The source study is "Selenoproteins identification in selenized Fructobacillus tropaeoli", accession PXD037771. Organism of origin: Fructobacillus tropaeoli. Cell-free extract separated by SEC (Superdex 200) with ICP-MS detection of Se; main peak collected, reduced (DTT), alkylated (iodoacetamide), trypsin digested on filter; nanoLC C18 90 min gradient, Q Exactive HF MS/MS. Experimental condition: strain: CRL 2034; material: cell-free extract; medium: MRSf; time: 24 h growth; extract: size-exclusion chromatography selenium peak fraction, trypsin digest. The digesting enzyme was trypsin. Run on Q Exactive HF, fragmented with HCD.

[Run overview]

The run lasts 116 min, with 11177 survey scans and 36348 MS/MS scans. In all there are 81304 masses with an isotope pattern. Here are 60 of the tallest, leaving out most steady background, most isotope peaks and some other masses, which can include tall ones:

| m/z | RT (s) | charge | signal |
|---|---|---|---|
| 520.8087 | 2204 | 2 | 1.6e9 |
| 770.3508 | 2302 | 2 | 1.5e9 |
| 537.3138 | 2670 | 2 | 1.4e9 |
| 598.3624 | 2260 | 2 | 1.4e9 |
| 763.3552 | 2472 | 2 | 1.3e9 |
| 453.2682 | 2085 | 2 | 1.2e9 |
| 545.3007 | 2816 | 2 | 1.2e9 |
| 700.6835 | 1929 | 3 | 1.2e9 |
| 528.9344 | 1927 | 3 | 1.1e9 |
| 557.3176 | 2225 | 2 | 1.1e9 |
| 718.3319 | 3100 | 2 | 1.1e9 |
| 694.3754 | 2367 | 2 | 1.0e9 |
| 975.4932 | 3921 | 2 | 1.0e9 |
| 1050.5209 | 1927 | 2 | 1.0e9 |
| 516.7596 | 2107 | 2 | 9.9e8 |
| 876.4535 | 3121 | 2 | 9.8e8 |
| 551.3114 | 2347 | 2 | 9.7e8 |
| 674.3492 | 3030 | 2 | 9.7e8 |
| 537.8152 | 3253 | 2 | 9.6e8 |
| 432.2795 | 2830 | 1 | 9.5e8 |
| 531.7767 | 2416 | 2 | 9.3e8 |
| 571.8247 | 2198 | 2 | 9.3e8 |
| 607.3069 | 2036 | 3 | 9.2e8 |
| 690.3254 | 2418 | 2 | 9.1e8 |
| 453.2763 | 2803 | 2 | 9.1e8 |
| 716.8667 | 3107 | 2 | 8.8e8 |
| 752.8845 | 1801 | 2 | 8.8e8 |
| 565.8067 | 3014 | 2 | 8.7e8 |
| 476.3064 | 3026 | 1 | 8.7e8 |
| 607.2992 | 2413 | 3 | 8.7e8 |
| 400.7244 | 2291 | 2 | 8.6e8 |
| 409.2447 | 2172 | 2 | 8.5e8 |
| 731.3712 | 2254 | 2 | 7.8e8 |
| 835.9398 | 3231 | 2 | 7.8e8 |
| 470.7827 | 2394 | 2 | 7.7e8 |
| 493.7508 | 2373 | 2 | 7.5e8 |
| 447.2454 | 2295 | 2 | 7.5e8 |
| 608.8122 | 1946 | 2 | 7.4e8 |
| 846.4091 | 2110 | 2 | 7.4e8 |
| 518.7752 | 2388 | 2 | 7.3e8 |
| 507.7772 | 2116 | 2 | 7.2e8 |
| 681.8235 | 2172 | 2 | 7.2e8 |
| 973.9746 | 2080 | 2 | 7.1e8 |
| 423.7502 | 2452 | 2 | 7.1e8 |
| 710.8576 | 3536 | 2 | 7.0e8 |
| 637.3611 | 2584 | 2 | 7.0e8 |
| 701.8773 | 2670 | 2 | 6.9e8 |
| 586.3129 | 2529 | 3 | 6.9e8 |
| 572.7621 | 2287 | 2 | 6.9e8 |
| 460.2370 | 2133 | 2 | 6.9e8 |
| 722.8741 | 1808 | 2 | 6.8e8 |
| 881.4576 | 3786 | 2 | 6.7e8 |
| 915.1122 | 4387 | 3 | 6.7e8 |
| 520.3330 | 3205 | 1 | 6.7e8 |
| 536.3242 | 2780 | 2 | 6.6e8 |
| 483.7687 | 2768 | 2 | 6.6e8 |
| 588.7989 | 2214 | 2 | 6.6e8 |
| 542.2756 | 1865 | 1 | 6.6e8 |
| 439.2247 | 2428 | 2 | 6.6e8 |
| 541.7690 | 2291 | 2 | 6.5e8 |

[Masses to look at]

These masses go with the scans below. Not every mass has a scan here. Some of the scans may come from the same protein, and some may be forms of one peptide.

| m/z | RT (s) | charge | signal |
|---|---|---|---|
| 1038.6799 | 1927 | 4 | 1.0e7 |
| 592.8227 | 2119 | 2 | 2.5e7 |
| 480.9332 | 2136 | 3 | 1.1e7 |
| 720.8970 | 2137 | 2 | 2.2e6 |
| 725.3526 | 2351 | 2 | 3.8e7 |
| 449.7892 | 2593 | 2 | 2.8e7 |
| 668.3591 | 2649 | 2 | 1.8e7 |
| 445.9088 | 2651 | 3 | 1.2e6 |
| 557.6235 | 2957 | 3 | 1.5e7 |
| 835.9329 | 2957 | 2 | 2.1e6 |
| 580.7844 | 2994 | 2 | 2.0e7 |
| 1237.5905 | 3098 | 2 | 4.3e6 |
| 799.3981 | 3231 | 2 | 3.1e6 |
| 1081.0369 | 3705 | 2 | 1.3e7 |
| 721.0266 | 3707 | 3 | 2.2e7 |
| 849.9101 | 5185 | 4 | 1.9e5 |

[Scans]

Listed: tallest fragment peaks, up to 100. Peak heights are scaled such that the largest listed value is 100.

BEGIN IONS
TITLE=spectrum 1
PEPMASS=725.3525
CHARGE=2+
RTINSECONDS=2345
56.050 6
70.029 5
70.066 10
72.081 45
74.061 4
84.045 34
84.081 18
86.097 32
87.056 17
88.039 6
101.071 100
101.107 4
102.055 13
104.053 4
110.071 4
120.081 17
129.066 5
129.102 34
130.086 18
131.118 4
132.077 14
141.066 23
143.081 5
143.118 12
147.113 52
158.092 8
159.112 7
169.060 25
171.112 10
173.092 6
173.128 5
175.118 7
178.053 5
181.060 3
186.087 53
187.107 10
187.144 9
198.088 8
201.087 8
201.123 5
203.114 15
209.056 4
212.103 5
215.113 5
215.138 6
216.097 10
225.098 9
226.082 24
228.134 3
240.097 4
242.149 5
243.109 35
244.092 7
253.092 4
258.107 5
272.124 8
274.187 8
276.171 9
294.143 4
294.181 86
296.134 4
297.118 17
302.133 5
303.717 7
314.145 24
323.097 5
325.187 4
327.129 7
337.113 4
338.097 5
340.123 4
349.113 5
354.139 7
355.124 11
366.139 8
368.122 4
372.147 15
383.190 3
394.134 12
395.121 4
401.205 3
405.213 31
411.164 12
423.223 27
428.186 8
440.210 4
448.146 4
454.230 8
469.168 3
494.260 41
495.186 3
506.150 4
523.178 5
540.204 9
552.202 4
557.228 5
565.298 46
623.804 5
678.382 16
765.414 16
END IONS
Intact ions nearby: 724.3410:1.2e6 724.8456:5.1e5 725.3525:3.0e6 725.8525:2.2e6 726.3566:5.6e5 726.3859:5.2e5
Likeliest peptide: ANQNEQSLAAEFK
Estimated probability: 99%
Source protein: Chloride transporter, ClC family (FTRO_0100070, A0A3F3H2T7)
Annotated peaks: immonium E-H2O 84.045 | immonium K-NH3 84.081 | immonium L/I 86.097 | immonium N 87.056 | immonium Q 101.071 | immonium K 101.107 | immonium E 102.055 | immonium F 120.081 | y(1)-H2O 129.102 | y(1)-NH3 130.086 | internal AA 143.081 | y(1) 147.113 | a(2) 158.092 | b(2)-NH3 169.060 | internal AE-CO 173.092 | internal SL-CO 173.128 | b(2) 186.087 | internal QS-H2O 198.088 | internal AE 201.087 | internal SL 201.123 | internal NQ-CO 215.113 | internal QS 216.097 | internal NE-H2O 226.082 | internal EQ-H2O 240.097 | internal NQ 243.109 | internal NE 244.092 | internal EQ 258.107 | internal AAE 272.124 | y(2)-H2O 276.171 | y(2) 294.181 | b(3)-H2O 296.134 | b(3)-NH3 297.118 | b(3) 314.145 | y(3)-H2O 405.213 | b(4)-NH3 411.164 | y(3) 423.223 | b(4) 428.186 | y(4) 494.260 | b(5)-NH3 540.204 | b(5) 557.228 | y(5) 565.298 | y(11)-H2O++ 623.804 | y(6) 678.382 | y(7) 765.414

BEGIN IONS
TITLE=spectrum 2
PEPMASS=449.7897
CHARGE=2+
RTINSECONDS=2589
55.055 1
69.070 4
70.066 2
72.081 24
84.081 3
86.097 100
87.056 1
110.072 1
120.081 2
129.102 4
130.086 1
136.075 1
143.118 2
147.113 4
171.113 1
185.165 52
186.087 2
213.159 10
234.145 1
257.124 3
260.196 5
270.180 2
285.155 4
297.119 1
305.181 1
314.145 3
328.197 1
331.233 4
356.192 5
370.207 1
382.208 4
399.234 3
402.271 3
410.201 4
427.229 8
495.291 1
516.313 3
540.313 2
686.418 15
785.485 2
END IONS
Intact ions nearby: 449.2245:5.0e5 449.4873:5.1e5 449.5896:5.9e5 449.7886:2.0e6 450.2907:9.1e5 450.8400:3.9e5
Likeliest peptide: IVGINAALK
Estimated probability: 99%
Source protein: Chloride transporter, ClC family (FTRO_0100070, A0A3F3H2T7)
Annotated peaks: immonium V 72.081 | immonium K-NH3 84.081 | immonium L/I 86.097 | immonium N 87.056 | y(1)-H2O 129.102 | y(1)-NH3 130.086 | internal GI-CO 143.118 | y(1) 147.113 | internal GI 171.113 | a(2) 185.165 | internal NA 186.087 | b(2) 213.159 | internal NAA 257.124 | y(2) 260.196 | b(3) 270.180 | internal GIN 285.155 | y(3) 331.233 | internal GINA 356.192 | internal INAA 370.207 | y(4) 402.271 | y(5) 516.313 | y(7) 686.418 | y(8) 785.485

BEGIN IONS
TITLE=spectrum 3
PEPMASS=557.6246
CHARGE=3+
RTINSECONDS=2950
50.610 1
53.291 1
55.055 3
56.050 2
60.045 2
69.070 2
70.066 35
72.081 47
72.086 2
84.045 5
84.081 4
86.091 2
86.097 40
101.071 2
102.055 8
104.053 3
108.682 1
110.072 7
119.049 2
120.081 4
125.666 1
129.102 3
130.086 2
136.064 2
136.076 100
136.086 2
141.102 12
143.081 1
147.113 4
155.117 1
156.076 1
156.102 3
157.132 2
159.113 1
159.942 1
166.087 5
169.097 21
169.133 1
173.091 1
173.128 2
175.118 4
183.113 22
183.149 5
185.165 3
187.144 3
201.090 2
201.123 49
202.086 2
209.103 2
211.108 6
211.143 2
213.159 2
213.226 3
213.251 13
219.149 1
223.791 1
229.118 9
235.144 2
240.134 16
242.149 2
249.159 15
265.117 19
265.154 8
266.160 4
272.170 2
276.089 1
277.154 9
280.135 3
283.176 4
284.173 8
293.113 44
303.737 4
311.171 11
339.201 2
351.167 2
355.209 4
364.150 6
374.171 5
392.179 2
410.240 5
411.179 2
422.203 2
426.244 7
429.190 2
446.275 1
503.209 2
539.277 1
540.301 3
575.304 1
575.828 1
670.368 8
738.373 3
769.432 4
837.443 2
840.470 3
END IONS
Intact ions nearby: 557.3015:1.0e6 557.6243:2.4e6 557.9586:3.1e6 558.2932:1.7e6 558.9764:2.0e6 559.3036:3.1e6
Likeliest peptide: EVYEAPAAAVIMAAHK
Estimated probability: 99%
Source protein: Argininosuccinate synthase (argG, A0A3F3H339)
Annotated peaks: immonium P 70.066 | immonium V 72.081 | immonium E-H2O 84.045 | immonium K-NH3 84.081 | immonium L/I 86.097 | a(1) 102.055 | immonium M 104.053 | immonium H 110.072 | y(1)-H2O 129.102 | y(1)-NH3 130.086 | immonium Y 136.076 | internal AP-CO 141.102 | internal AA 143.081 | y(1) 147.113 | internal AP 169.097 | internal VI-CO 185.165 | a(2) 201.123 | internal AH 209.103 | b(2)-H2O 211.108 | internal VI 213.159 | b(2) 229.118 | internal APA 240.134 | internal AAV 242.149 | internal YE-CO 265.117 | y(2)-H2O 266.160 | y(2) 284.173 | internal YE 293.113 | internal APAA 311.171 | y(3) 355.209 | internal YEA 364.150 | b(3)-H2O 374.171 | b(3) 392.179 | internal PAAAV 410.240 | internal MAAH 411.179 | y(4) 426.244 | b(4)-H2O 503.209 | y(11)++ 540.301 | y(12)++ 575.828 | y(6) 670.368 | y(7) 769.432 | y(8) 840.470

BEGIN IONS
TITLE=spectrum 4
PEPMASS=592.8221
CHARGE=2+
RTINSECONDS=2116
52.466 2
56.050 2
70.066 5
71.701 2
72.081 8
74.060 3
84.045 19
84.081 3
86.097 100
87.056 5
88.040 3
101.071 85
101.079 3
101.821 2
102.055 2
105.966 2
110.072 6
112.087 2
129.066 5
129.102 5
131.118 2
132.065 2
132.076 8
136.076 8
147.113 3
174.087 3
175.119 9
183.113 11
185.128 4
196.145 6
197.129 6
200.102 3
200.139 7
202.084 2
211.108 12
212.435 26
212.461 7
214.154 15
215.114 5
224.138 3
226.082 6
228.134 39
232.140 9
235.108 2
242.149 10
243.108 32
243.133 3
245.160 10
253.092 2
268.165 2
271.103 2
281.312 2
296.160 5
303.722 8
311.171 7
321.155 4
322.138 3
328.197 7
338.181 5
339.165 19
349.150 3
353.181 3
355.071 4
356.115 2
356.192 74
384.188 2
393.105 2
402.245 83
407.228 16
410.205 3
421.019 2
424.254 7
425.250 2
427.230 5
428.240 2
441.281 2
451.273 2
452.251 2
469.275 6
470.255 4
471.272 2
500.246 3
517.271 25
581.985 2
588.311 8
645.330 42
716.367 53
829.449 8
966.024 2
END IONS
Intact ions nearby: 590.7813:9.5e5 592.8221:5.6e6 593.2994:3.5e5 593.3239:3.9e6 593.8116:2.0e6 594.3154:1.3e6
Likeliest peptide: LNQIAGAN[+0.9840]GIGR
Estimated probability: 99%
Source protein: Argininosuccinate synthase (argG, A0A3F3H339)
Annotated peaks: immonium Q-NH3 84.045 | immonium L/I 86.097 | immonium N 87.056 | immonium Q 101.071 | immonium R-NH3 112.087 | internal AG 129.066 | y(1) 175.119 | internal IA 185.128 | internal AGA 200.102 | a(2) 200.139 | b(2)-NH3 211.108 | internal QI-CO 214.154 | y(2)-NH3 215.114 | b(2) 228.134 | y(2) 232.140 | internal QI 242.149 | internal NQ 243.108 | a(3) 328.197 | b(3)-H2O 338.181 | b(3)-NH3 339.165 | b(3) 356.192 | y(4) 402.245 | internal NQIA 427.230 | a(4) 441.281 | b(4)-NH3 452.251 | b(4) 469.275 | y(5)-NH3 500.246 | y(5) 517.271 | y(6) 588.311 | y(7) 645.330 | y(8) 716.367 | y(9) 829.449

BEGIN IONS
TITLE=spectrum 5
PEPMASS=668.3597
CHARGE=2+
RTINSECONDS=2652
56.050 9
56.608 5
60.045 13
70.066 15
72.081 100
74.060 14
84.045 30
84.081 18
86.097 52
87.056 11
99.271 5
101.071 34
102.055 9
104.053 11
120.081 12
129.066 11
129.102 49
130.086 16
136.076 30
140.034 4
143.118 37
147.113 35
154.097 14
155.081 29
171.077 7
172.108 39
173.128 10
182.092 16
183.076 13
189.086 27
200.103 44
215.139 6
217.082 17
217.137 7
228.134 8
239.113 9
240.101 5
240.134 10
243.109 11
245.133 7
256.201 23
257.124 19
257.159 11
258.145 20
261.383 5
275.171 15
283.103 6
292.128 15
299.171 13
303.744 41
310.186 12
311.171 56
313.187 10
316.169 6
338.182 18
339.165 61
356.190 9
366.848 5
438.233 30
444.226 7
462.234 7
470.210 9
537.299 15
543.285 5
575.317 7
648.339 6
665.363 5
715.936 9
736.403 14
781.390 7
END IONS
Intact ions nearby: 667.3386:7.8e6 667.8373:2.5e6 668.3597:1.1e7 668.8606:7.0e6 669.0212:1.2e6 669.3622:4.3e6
Likeliest peptide: QAGVMLAQVYQK
Estimated probability: 99%
Source protein: Chloride transporter, ClC family (FTRO_0100070, A0A3F3H2T7)
Annotated peaks: immonium V 72.081 | immonium Q-NH3 84.045 | immonium K-NH3 84.081 | immonium L/I 86.097 | a(1) 101.071 | immonium M 104.053 | internal AG 129.066 | y(1)-H2O 129.102 | y(1)-NH3 130.086 | immonium Y 136.076 | y(1) 147.113 | a(2) 172.108 | b(2)-H2O 182.092 | b(2)-NH3 183.076 | b(2) 200.103 | internal ML-CO 217.137 | internal QV 228.134 | b(3)-H2O 239.113 | internal ML 245.133 | b(3) 257.124 | y(2)-H2O 257.159 | y(2)-NH3 258.145 | y(2) 275.171 | internal YQ 292.128 | internal AQV 299.171 | internal LAQ 313.187 | internal MLA 316.169 | b(4)-H2O 338.182 | b(4)-NH3 339.165 | b(4) 356.190 | y(3) 438.233 | internal MLAQ 444.226 | internal AQVY 462.234 | b(5)-NH3 470.210 | y(4) 537.299 | y(5)-NH3 648.339 | y(5) 665.363 | y(6) 736.403

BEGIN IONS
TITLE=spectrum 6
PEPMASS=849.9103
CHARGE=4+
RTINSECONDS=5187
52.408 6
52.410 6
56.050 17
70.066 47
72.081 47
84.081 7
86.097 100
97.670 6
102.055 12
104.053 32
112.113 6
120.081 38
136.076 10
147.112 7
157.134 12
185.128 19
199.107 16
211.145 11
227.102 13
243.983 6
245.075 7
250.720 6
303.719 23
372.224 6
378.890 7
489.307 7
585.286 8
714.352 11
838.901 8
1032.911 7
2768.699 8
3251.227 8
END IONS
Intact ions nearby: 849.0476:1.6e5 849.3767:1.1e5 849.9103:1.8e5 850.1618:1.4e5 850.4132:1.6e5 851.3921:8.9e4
Likeliest peptide: no reliable match

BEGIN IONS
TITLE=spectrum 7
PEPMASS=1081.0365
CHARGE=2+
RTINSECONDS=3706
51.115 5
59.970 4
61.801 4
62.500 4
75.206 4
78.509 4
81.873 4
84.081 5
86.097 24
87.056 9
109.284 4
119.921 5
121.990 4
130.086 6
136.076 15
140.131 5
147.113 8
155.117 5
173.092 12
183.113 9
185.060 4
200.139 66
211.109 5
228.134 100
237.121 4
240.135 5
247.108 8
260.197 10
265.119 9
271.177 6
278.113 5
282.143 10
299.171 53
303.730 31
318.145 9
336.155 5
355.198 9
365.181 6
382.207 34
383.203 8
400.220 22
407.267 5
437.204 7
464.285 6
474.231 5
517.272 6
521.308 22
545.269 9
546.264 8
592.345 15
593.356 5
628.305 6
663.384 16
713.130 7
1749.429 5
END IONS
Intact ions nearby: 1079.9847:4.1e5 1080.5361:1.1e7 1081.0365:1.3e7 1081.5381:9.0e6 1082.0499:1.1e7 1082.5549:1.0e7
Likeliest peptide: NLATYTAADSFDQVAAGGFIK isolated at M+1
Estimated probability: 99%
Source protein: Argininosuccinate synthase (argG, A0A3F3H339)
Annotated peaks: immonium K-NH3 84.081 | immonium L/I 86.097 | a(1) 87.056 | y(1)-NH3 130.086 | immonium Y 136.076 | y(1) 147.113 | internal AT 173.092 | a(2) 200.139 | b(2)-NH3 211.109 | b(2) 228.134 | internal TY-CO 237.121 | internal TY-H2O 247.108 | y(2) 260.197 | internal TY 265.119 | a(3) 271.177 | b(3)-NH3 282.143 | b(3) 299.171 | internal ATY-H2O 318.145 | internal ATY 336.155 | b(4)-H2O 382.207 | b(4) 400.220 | y(3) 407.267 | internal ATYT 437.204 | y(4) 464.285 | y(5) 521.308 | b(5)-H2O 545.269 | y(6) 592.345 | y(7) 663.384

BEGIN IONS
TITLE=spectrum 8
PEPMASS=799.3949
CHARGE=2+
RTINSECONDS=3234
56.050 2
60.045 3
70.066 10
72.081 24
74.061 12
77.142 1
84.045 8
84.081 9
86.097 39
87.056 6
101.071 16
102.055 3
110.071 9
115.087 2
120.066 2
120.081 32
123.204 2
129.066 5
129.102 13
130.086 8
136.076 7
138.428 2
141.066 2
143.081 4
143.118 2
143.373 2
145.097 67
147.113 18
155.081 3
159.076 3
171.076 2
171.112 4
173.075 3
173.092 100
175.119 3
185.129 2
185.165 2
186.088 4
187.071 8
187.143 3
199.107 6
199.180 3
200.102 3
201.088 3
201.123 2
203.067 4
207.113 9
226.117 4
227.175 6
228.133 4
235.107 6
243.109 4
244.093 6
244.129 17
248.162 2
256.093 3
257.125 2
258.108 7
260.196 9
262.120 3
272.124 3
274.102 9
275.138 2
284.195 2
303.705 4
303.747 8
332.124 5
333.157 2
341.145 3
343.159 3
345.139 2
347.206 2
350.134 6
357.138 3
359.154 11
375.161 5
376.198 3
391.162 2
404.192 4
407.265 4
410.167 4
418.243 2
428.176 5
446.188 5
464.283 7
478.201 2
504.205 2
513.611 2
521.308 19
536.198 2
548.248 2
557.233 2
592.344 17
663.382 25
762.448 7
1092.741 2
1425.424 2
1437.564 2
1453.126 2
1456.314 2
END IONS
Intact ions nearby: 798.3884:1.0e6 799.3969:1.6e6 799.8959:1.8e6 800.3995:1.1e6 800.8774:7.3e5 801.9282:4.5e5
Likeliest peptide: TAADSFDQVAAGGFIK
Estimated probability: 99%
Source protein: Argininosuccinate synthase (argG, A0A3F3H339)
Annotated peaks: immonium S 60.045 | immonium V 72.081 | a(1) 74.061 | immonium Q-NH3 84.045 | immonium K-NH3 84.081 | immonium L/I 86.097 | immonium Q 101.071 | internal AA-CO 115.087 | immonium F 120.081 | internal AG 129.066 | y(1)-H2O 129.102 | y(1)-NH3 130.086 | internal AA 143.081 | internal VA-CO 143.118 | a(2) 145.097 | y(1) 147.113 | b(2)-H2O 155.081 | internal AD-CO 159.076 | internal VA 171.112 | b(2) 173.092 | internal AGG 186.088 | internal AD 187.071 | internal AAG 200.102 | internal DS 203.067 | internal SF-CO 207.113 | b(3)-H2O 226.117 | internal QV 228.133 | internal SF 235.107 | internal DQ 244.093 | b(3) 244.129 | internal ADS-H2O 256.093 | internal AAGG 257.125 | internal AAD 258.108 | y(2) 260.196 | internal GGF 262.120 | internal ADS 274.102 | internal DSF-H2O 332.124 | internal AGGF 333.157 | b(4)-H2O 341.145 | internal DQV 343.159 | internal AADS 345.139 | internal DSF 350.134 | b(4) 359.154 | internal FDQ 391.162 | y(3) 407.265 | b(5)-H2O 428.176 | b(5) 446.188 | y(4) 464.283 | y(5) 521.308 | y(6) 592.344 | y(7) 663.382 | y(8) 762.448

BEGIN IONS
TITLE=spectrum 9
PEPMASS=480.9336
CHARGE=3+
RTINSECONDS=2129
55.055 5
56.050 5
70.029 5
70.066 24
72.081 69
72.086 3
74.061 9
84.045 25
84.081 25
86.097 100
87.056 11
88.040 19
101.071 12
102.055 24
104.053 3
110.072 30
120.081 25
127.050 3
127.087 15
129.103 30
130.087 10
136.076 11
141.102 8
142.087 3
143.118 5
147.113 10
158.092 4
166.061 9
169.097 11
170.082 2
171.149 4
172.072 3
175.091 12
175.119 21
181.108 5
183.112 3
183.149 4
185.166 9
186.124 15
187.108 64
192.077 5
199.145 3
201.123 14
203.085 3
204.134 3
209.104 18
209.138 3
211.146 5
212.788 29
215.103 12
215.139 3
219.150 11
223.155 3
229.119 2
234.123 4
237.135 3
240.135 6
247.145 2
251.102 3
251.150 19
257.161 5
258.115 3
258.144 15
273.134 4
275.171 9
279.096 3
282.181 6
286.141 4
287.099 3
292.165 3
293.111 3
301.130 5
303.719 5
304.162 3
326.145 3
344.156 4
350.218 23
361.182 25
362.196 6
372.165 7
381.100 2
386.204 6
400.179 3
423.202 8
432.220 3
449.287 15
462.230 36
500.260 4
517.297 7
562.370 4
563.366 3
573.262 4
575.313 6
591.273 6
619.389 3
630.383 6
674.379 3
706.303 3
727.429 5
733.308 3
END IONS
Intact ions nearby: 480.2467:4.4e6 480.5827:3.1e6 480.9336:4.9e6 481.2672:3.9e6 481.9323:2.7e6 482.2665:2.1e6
Likeliest peptide: DVAHYKPLLEQK
Estimated probability: 99%
Source protein: Argininosuccinate synthase (argG, A0A3F3H339)
Annotated peaks: immonium P 70.066 | immonium V 72.081 | y(1)++ 74.061 | immonium E-H2O 84.045 | immonium K-NH3 84.081 | immonium L/I 86.097 | a(1) 88.040 | immonium Q 101.071 | immonium E 102.055 | immonium H 110.072 | y(1)-H2O 129.103 | y(1)-NH3 130.087 | immonium Y 136.076 | y(1) 147.113 | a(2) 187.108 | b(2) 215.103 | y(2)-H2O 257.161 | a(3) 258.144 | y(2) 275.171 | b(3) 286.141 | internal AHY 372.165 | y(3)-H2O 386.204 | b(4) 423.202 | internal AHYK 500.260 | y(4) 517.297 | y(5) 630.383 | y(6) 727.429
Likely co-fragmented peptide: IHVVLGNDETGER [z=3] - y(1) 175.119 | b(2) 251.150 | y(2) 304.162 | b(3) 350.218 | y(3) 361.182 | b(4) 449.287 | y(4) 462.230 | b(5) 562.370 | y(5) 591.273 | b(6) 619.389 | y(6) 706.303

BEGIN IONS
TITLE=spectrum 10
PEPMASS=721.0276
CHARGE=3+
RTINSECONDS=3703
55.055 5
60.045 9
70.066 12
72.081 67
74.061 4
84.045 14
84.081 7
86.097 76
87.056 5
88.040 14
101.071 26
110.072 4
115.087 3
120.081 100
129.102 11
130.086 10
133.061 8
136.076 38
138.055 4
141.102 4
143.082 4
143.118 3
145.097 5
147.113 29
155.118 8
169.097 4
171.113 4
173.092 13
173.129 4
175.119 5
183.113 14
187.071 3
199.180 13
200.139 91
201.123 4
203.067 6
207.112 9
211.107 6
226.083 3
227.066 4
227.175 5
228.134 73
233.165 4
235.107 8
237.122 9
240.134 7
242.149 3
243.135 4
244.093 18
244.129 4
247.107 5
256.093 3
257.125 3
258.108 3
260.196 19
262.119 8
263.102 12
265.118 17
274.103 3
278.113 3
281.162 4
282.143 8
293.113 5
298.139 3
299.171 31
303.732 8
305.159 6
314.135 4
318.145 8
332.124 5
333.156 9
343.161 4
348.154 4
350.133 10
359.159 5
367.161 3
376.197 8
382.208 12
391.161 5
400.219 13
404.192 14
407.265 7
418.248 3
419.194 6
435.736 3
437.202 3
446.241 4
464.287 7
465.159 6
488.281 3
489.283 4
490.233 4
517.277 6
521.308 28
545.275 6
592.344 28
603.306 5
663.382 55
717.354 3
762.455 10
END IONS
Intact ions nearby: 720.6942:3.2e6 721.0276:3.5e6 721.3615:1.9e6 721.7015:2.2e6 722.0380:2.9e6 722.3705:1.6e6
Likeliest peptide: NLATYTAADSFDQVAAGGFIK isolated at M+1
Estimated probability: 99%
Source protein: Argininosuccinate synthase (argG, A0A3F3H339)
Annotated peaks: immonium S 60.045 | immonium V 72.081 | y(1)++ 74.061 | immonium Q-NH3 84.045 | immonium K-NH3 84.081 | immonium L/I 86.097 | a(1) 87.056 | immonium D 88.040 | immonium Q 101.071 | internal AA-CO 115.087 | immonium F 120.081 | y(1)-H2O 129.102 | y(1)-NH3 130.086 | immonium Y 136.076 | internal AA 143.082 | internal VA-CO 143.118 | internal AT-CO 145.097 | y(1) 147.113 | internal VA 171.113 | internal AT 173.092 | internal AD 187.071 | a(2) 200.139 | internal DS 203.067 | internal SF-CO 207.112 | b(2)-NH3 211.107 | b(2) 228.134 | internal SF 235.107 | internal TY-CO 237.122 | internal VAA 242.149 | internal DQ 244.093 | internal TAA 244.129 | internal TY-H2O 247.107 | internal ADS-H2O 256.093 | internal AAGG 257.125 | internal AAD 258.108 | y(2) 260.196 | internal GGF 262.119 | internal FD 263.102 | internal TY 265.118 | internal ADS 274.103 | b(3)-H2O 281.162 | b(3)-NH3 282.143 | b(3) 299.171 | internal DSF-H2O 332.124 | internal AGGF 333.156 | internal DQV 343.161 | internal DSF 350.133 | internal TAAD 359.159 | b(4)-H2O 382.208 | internal FDQ 391.161 | b(4) 400.219 | y(3) 407.265 | internal ATYT 437.202 | y(4) 464.287 | internal DSFD 465.159 | internal FDQV 490.233 | y(5) 521.308 | b(5)-H2O 545.275 | y(6) 592.344 | y(7) 663.382 | b(7)-H2O 717.354 | y(8) 762.455

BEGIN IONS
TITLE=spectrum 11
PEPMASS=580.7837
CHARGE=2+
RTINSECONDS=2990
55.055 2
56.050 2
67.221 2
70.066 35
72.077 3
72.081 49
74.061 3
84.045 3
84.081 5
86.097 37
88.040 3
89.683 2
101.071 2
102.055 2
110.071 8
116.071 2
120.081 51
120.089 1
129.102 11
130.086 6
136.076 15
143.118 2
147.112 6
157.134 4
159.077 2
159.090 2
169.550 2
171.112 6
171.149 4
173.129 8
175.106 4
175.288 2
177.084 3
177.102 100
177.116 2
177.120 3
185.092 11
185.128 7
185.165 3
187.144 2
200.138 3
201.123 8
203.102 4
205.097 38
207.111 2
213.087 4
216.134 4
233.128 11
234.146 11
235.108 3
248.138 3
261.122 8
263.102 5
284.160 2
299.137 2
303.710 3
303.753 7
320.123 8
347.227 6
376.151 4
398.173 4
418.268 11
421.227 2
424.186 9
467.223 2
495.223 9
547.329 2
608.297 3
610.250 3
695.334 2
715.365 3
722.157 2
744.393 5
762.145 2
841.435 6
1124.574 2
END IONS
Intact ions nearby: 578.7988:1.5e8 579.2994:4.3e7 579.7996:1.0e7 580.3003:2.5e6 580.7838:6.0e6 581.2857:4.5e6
Likeliest peptide: GFDPYYALSK
Estimated probability: 99%
Source protein: Chloride transporter, ClC family (FTRO_0100070, A0A3F3H2T7)
Annotated peaks: immonium P 70.066 | immonium K-NH3 84.081 | immonium L/I 86.097 | immonium D 88.040 | immonium F 120.081 | y(1)-H2O 129.102 | y(1)-NH3 130.086 | immonium Y 136.076 | y(1) 147.112 | internal AL-CO 157.134 | internal LS-CO 173.129 | a(2) 177.102 | internal DP-CO 185.092 | internal AL 185.128 | internal LS 201.123 | b(2) 205.097 | internal YA-CO 207.111 | internal DP 213.087 | y(2)-H2O 216.134 | internal PY-CO 233.128 | y(2) 234.146 | internal YA 235.108 | internal PY 261.122 | internal FD 263.102 | b(3) 320.123 | y(3) 347.227 | internal DPY 376.151 | internal YYA 398.173 | y(4) 418.268 | y(7)++ 421.227 | internal PYY 424.186 | internal PYYA 495.223 | y(6) 744.393 | y(7) 841.435

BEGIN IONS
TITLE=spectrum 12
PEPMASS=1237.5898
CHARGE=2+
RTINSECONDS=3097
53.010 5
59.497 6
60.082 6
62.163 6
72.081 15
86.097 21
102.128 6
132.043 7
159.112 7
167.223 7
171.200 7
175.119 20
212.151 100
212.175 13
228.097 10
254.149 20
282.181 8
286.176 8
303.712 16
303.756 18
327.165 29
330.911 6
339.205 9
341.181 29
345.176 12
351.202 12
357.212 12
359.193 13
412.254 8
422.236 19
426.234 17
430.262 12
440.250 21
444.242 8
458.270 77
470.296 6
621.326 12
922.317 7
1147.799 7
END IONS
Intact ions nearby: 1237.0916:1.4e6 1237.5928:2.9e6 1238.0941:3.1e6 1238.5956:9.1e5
Likeliest peptide: not identified

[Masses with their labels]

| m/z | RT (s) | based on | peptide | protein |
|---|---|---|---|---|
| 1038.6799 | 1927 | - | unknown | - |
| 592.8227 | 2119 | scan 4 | LNQIAGAN[+0.9840]GIGR | argG |
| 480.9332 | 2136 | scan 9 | DVAHYKPLLEQK | argG |
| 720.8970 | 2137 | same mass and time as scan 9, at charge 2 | DVAHYKPLLEQK | argG |
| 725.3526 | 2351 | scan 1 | ANQNEQSLAAEFK | Chloride transporter, ClC family (A0A3F3H2T7) |
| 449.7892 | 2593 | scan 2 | IVGINAALK | Chloride transporter, ClC family (A0A3F3H2T7) |
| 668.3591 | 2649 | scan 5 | QAGVMLAQVYQK | Chloride transporter, ClC family (A0A3F3H2T7) |
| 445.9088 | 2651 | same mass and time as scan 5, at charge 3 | QAGVMLAQVYQK | Chloride transporter, ClC family (A0A3F3H2T7) |
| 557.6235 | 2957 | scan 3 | EVYEAPAAAVIMAAHK | argG |
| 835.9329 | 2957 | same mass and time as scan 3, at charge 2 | EVYEAPAAAVIMAAHK | argG |
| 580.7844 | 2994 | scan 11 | GFDPYYALSK | Chloride transporter, ClC family (A0A3F3H2T7) |
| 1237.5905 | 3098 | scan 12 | unknown | - |
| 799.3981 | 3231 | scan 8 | TAADSFDQVAAGGFIK | argG |
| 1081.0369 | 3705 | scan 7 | NLATYTAADSFDQVAAGGFIK isolated at M+1 | argG |
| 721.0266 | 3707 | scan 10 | NLATYTAADSFDQVAAGGFIK isolated at M+1 | argG |
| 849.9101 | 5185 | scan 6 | unknown | - |

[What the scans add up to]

- Scans 1, 2, 5 and 11: 4 peptides of Chloride transporter, ClC family (FTRO_0100070, A0A3F3H2T7). These scans cover residues 2-14, 97-105, 139-150 and 223-232 of its 439 residues.
- Scans 3, 4, 7, 8, 9 and 10: 5 peptides of Argininosuccinate synthase (argG, A0A3F3H339). These scans cover residues 243-254, 269-284, 294-305 and 363-383 of its 404 residues.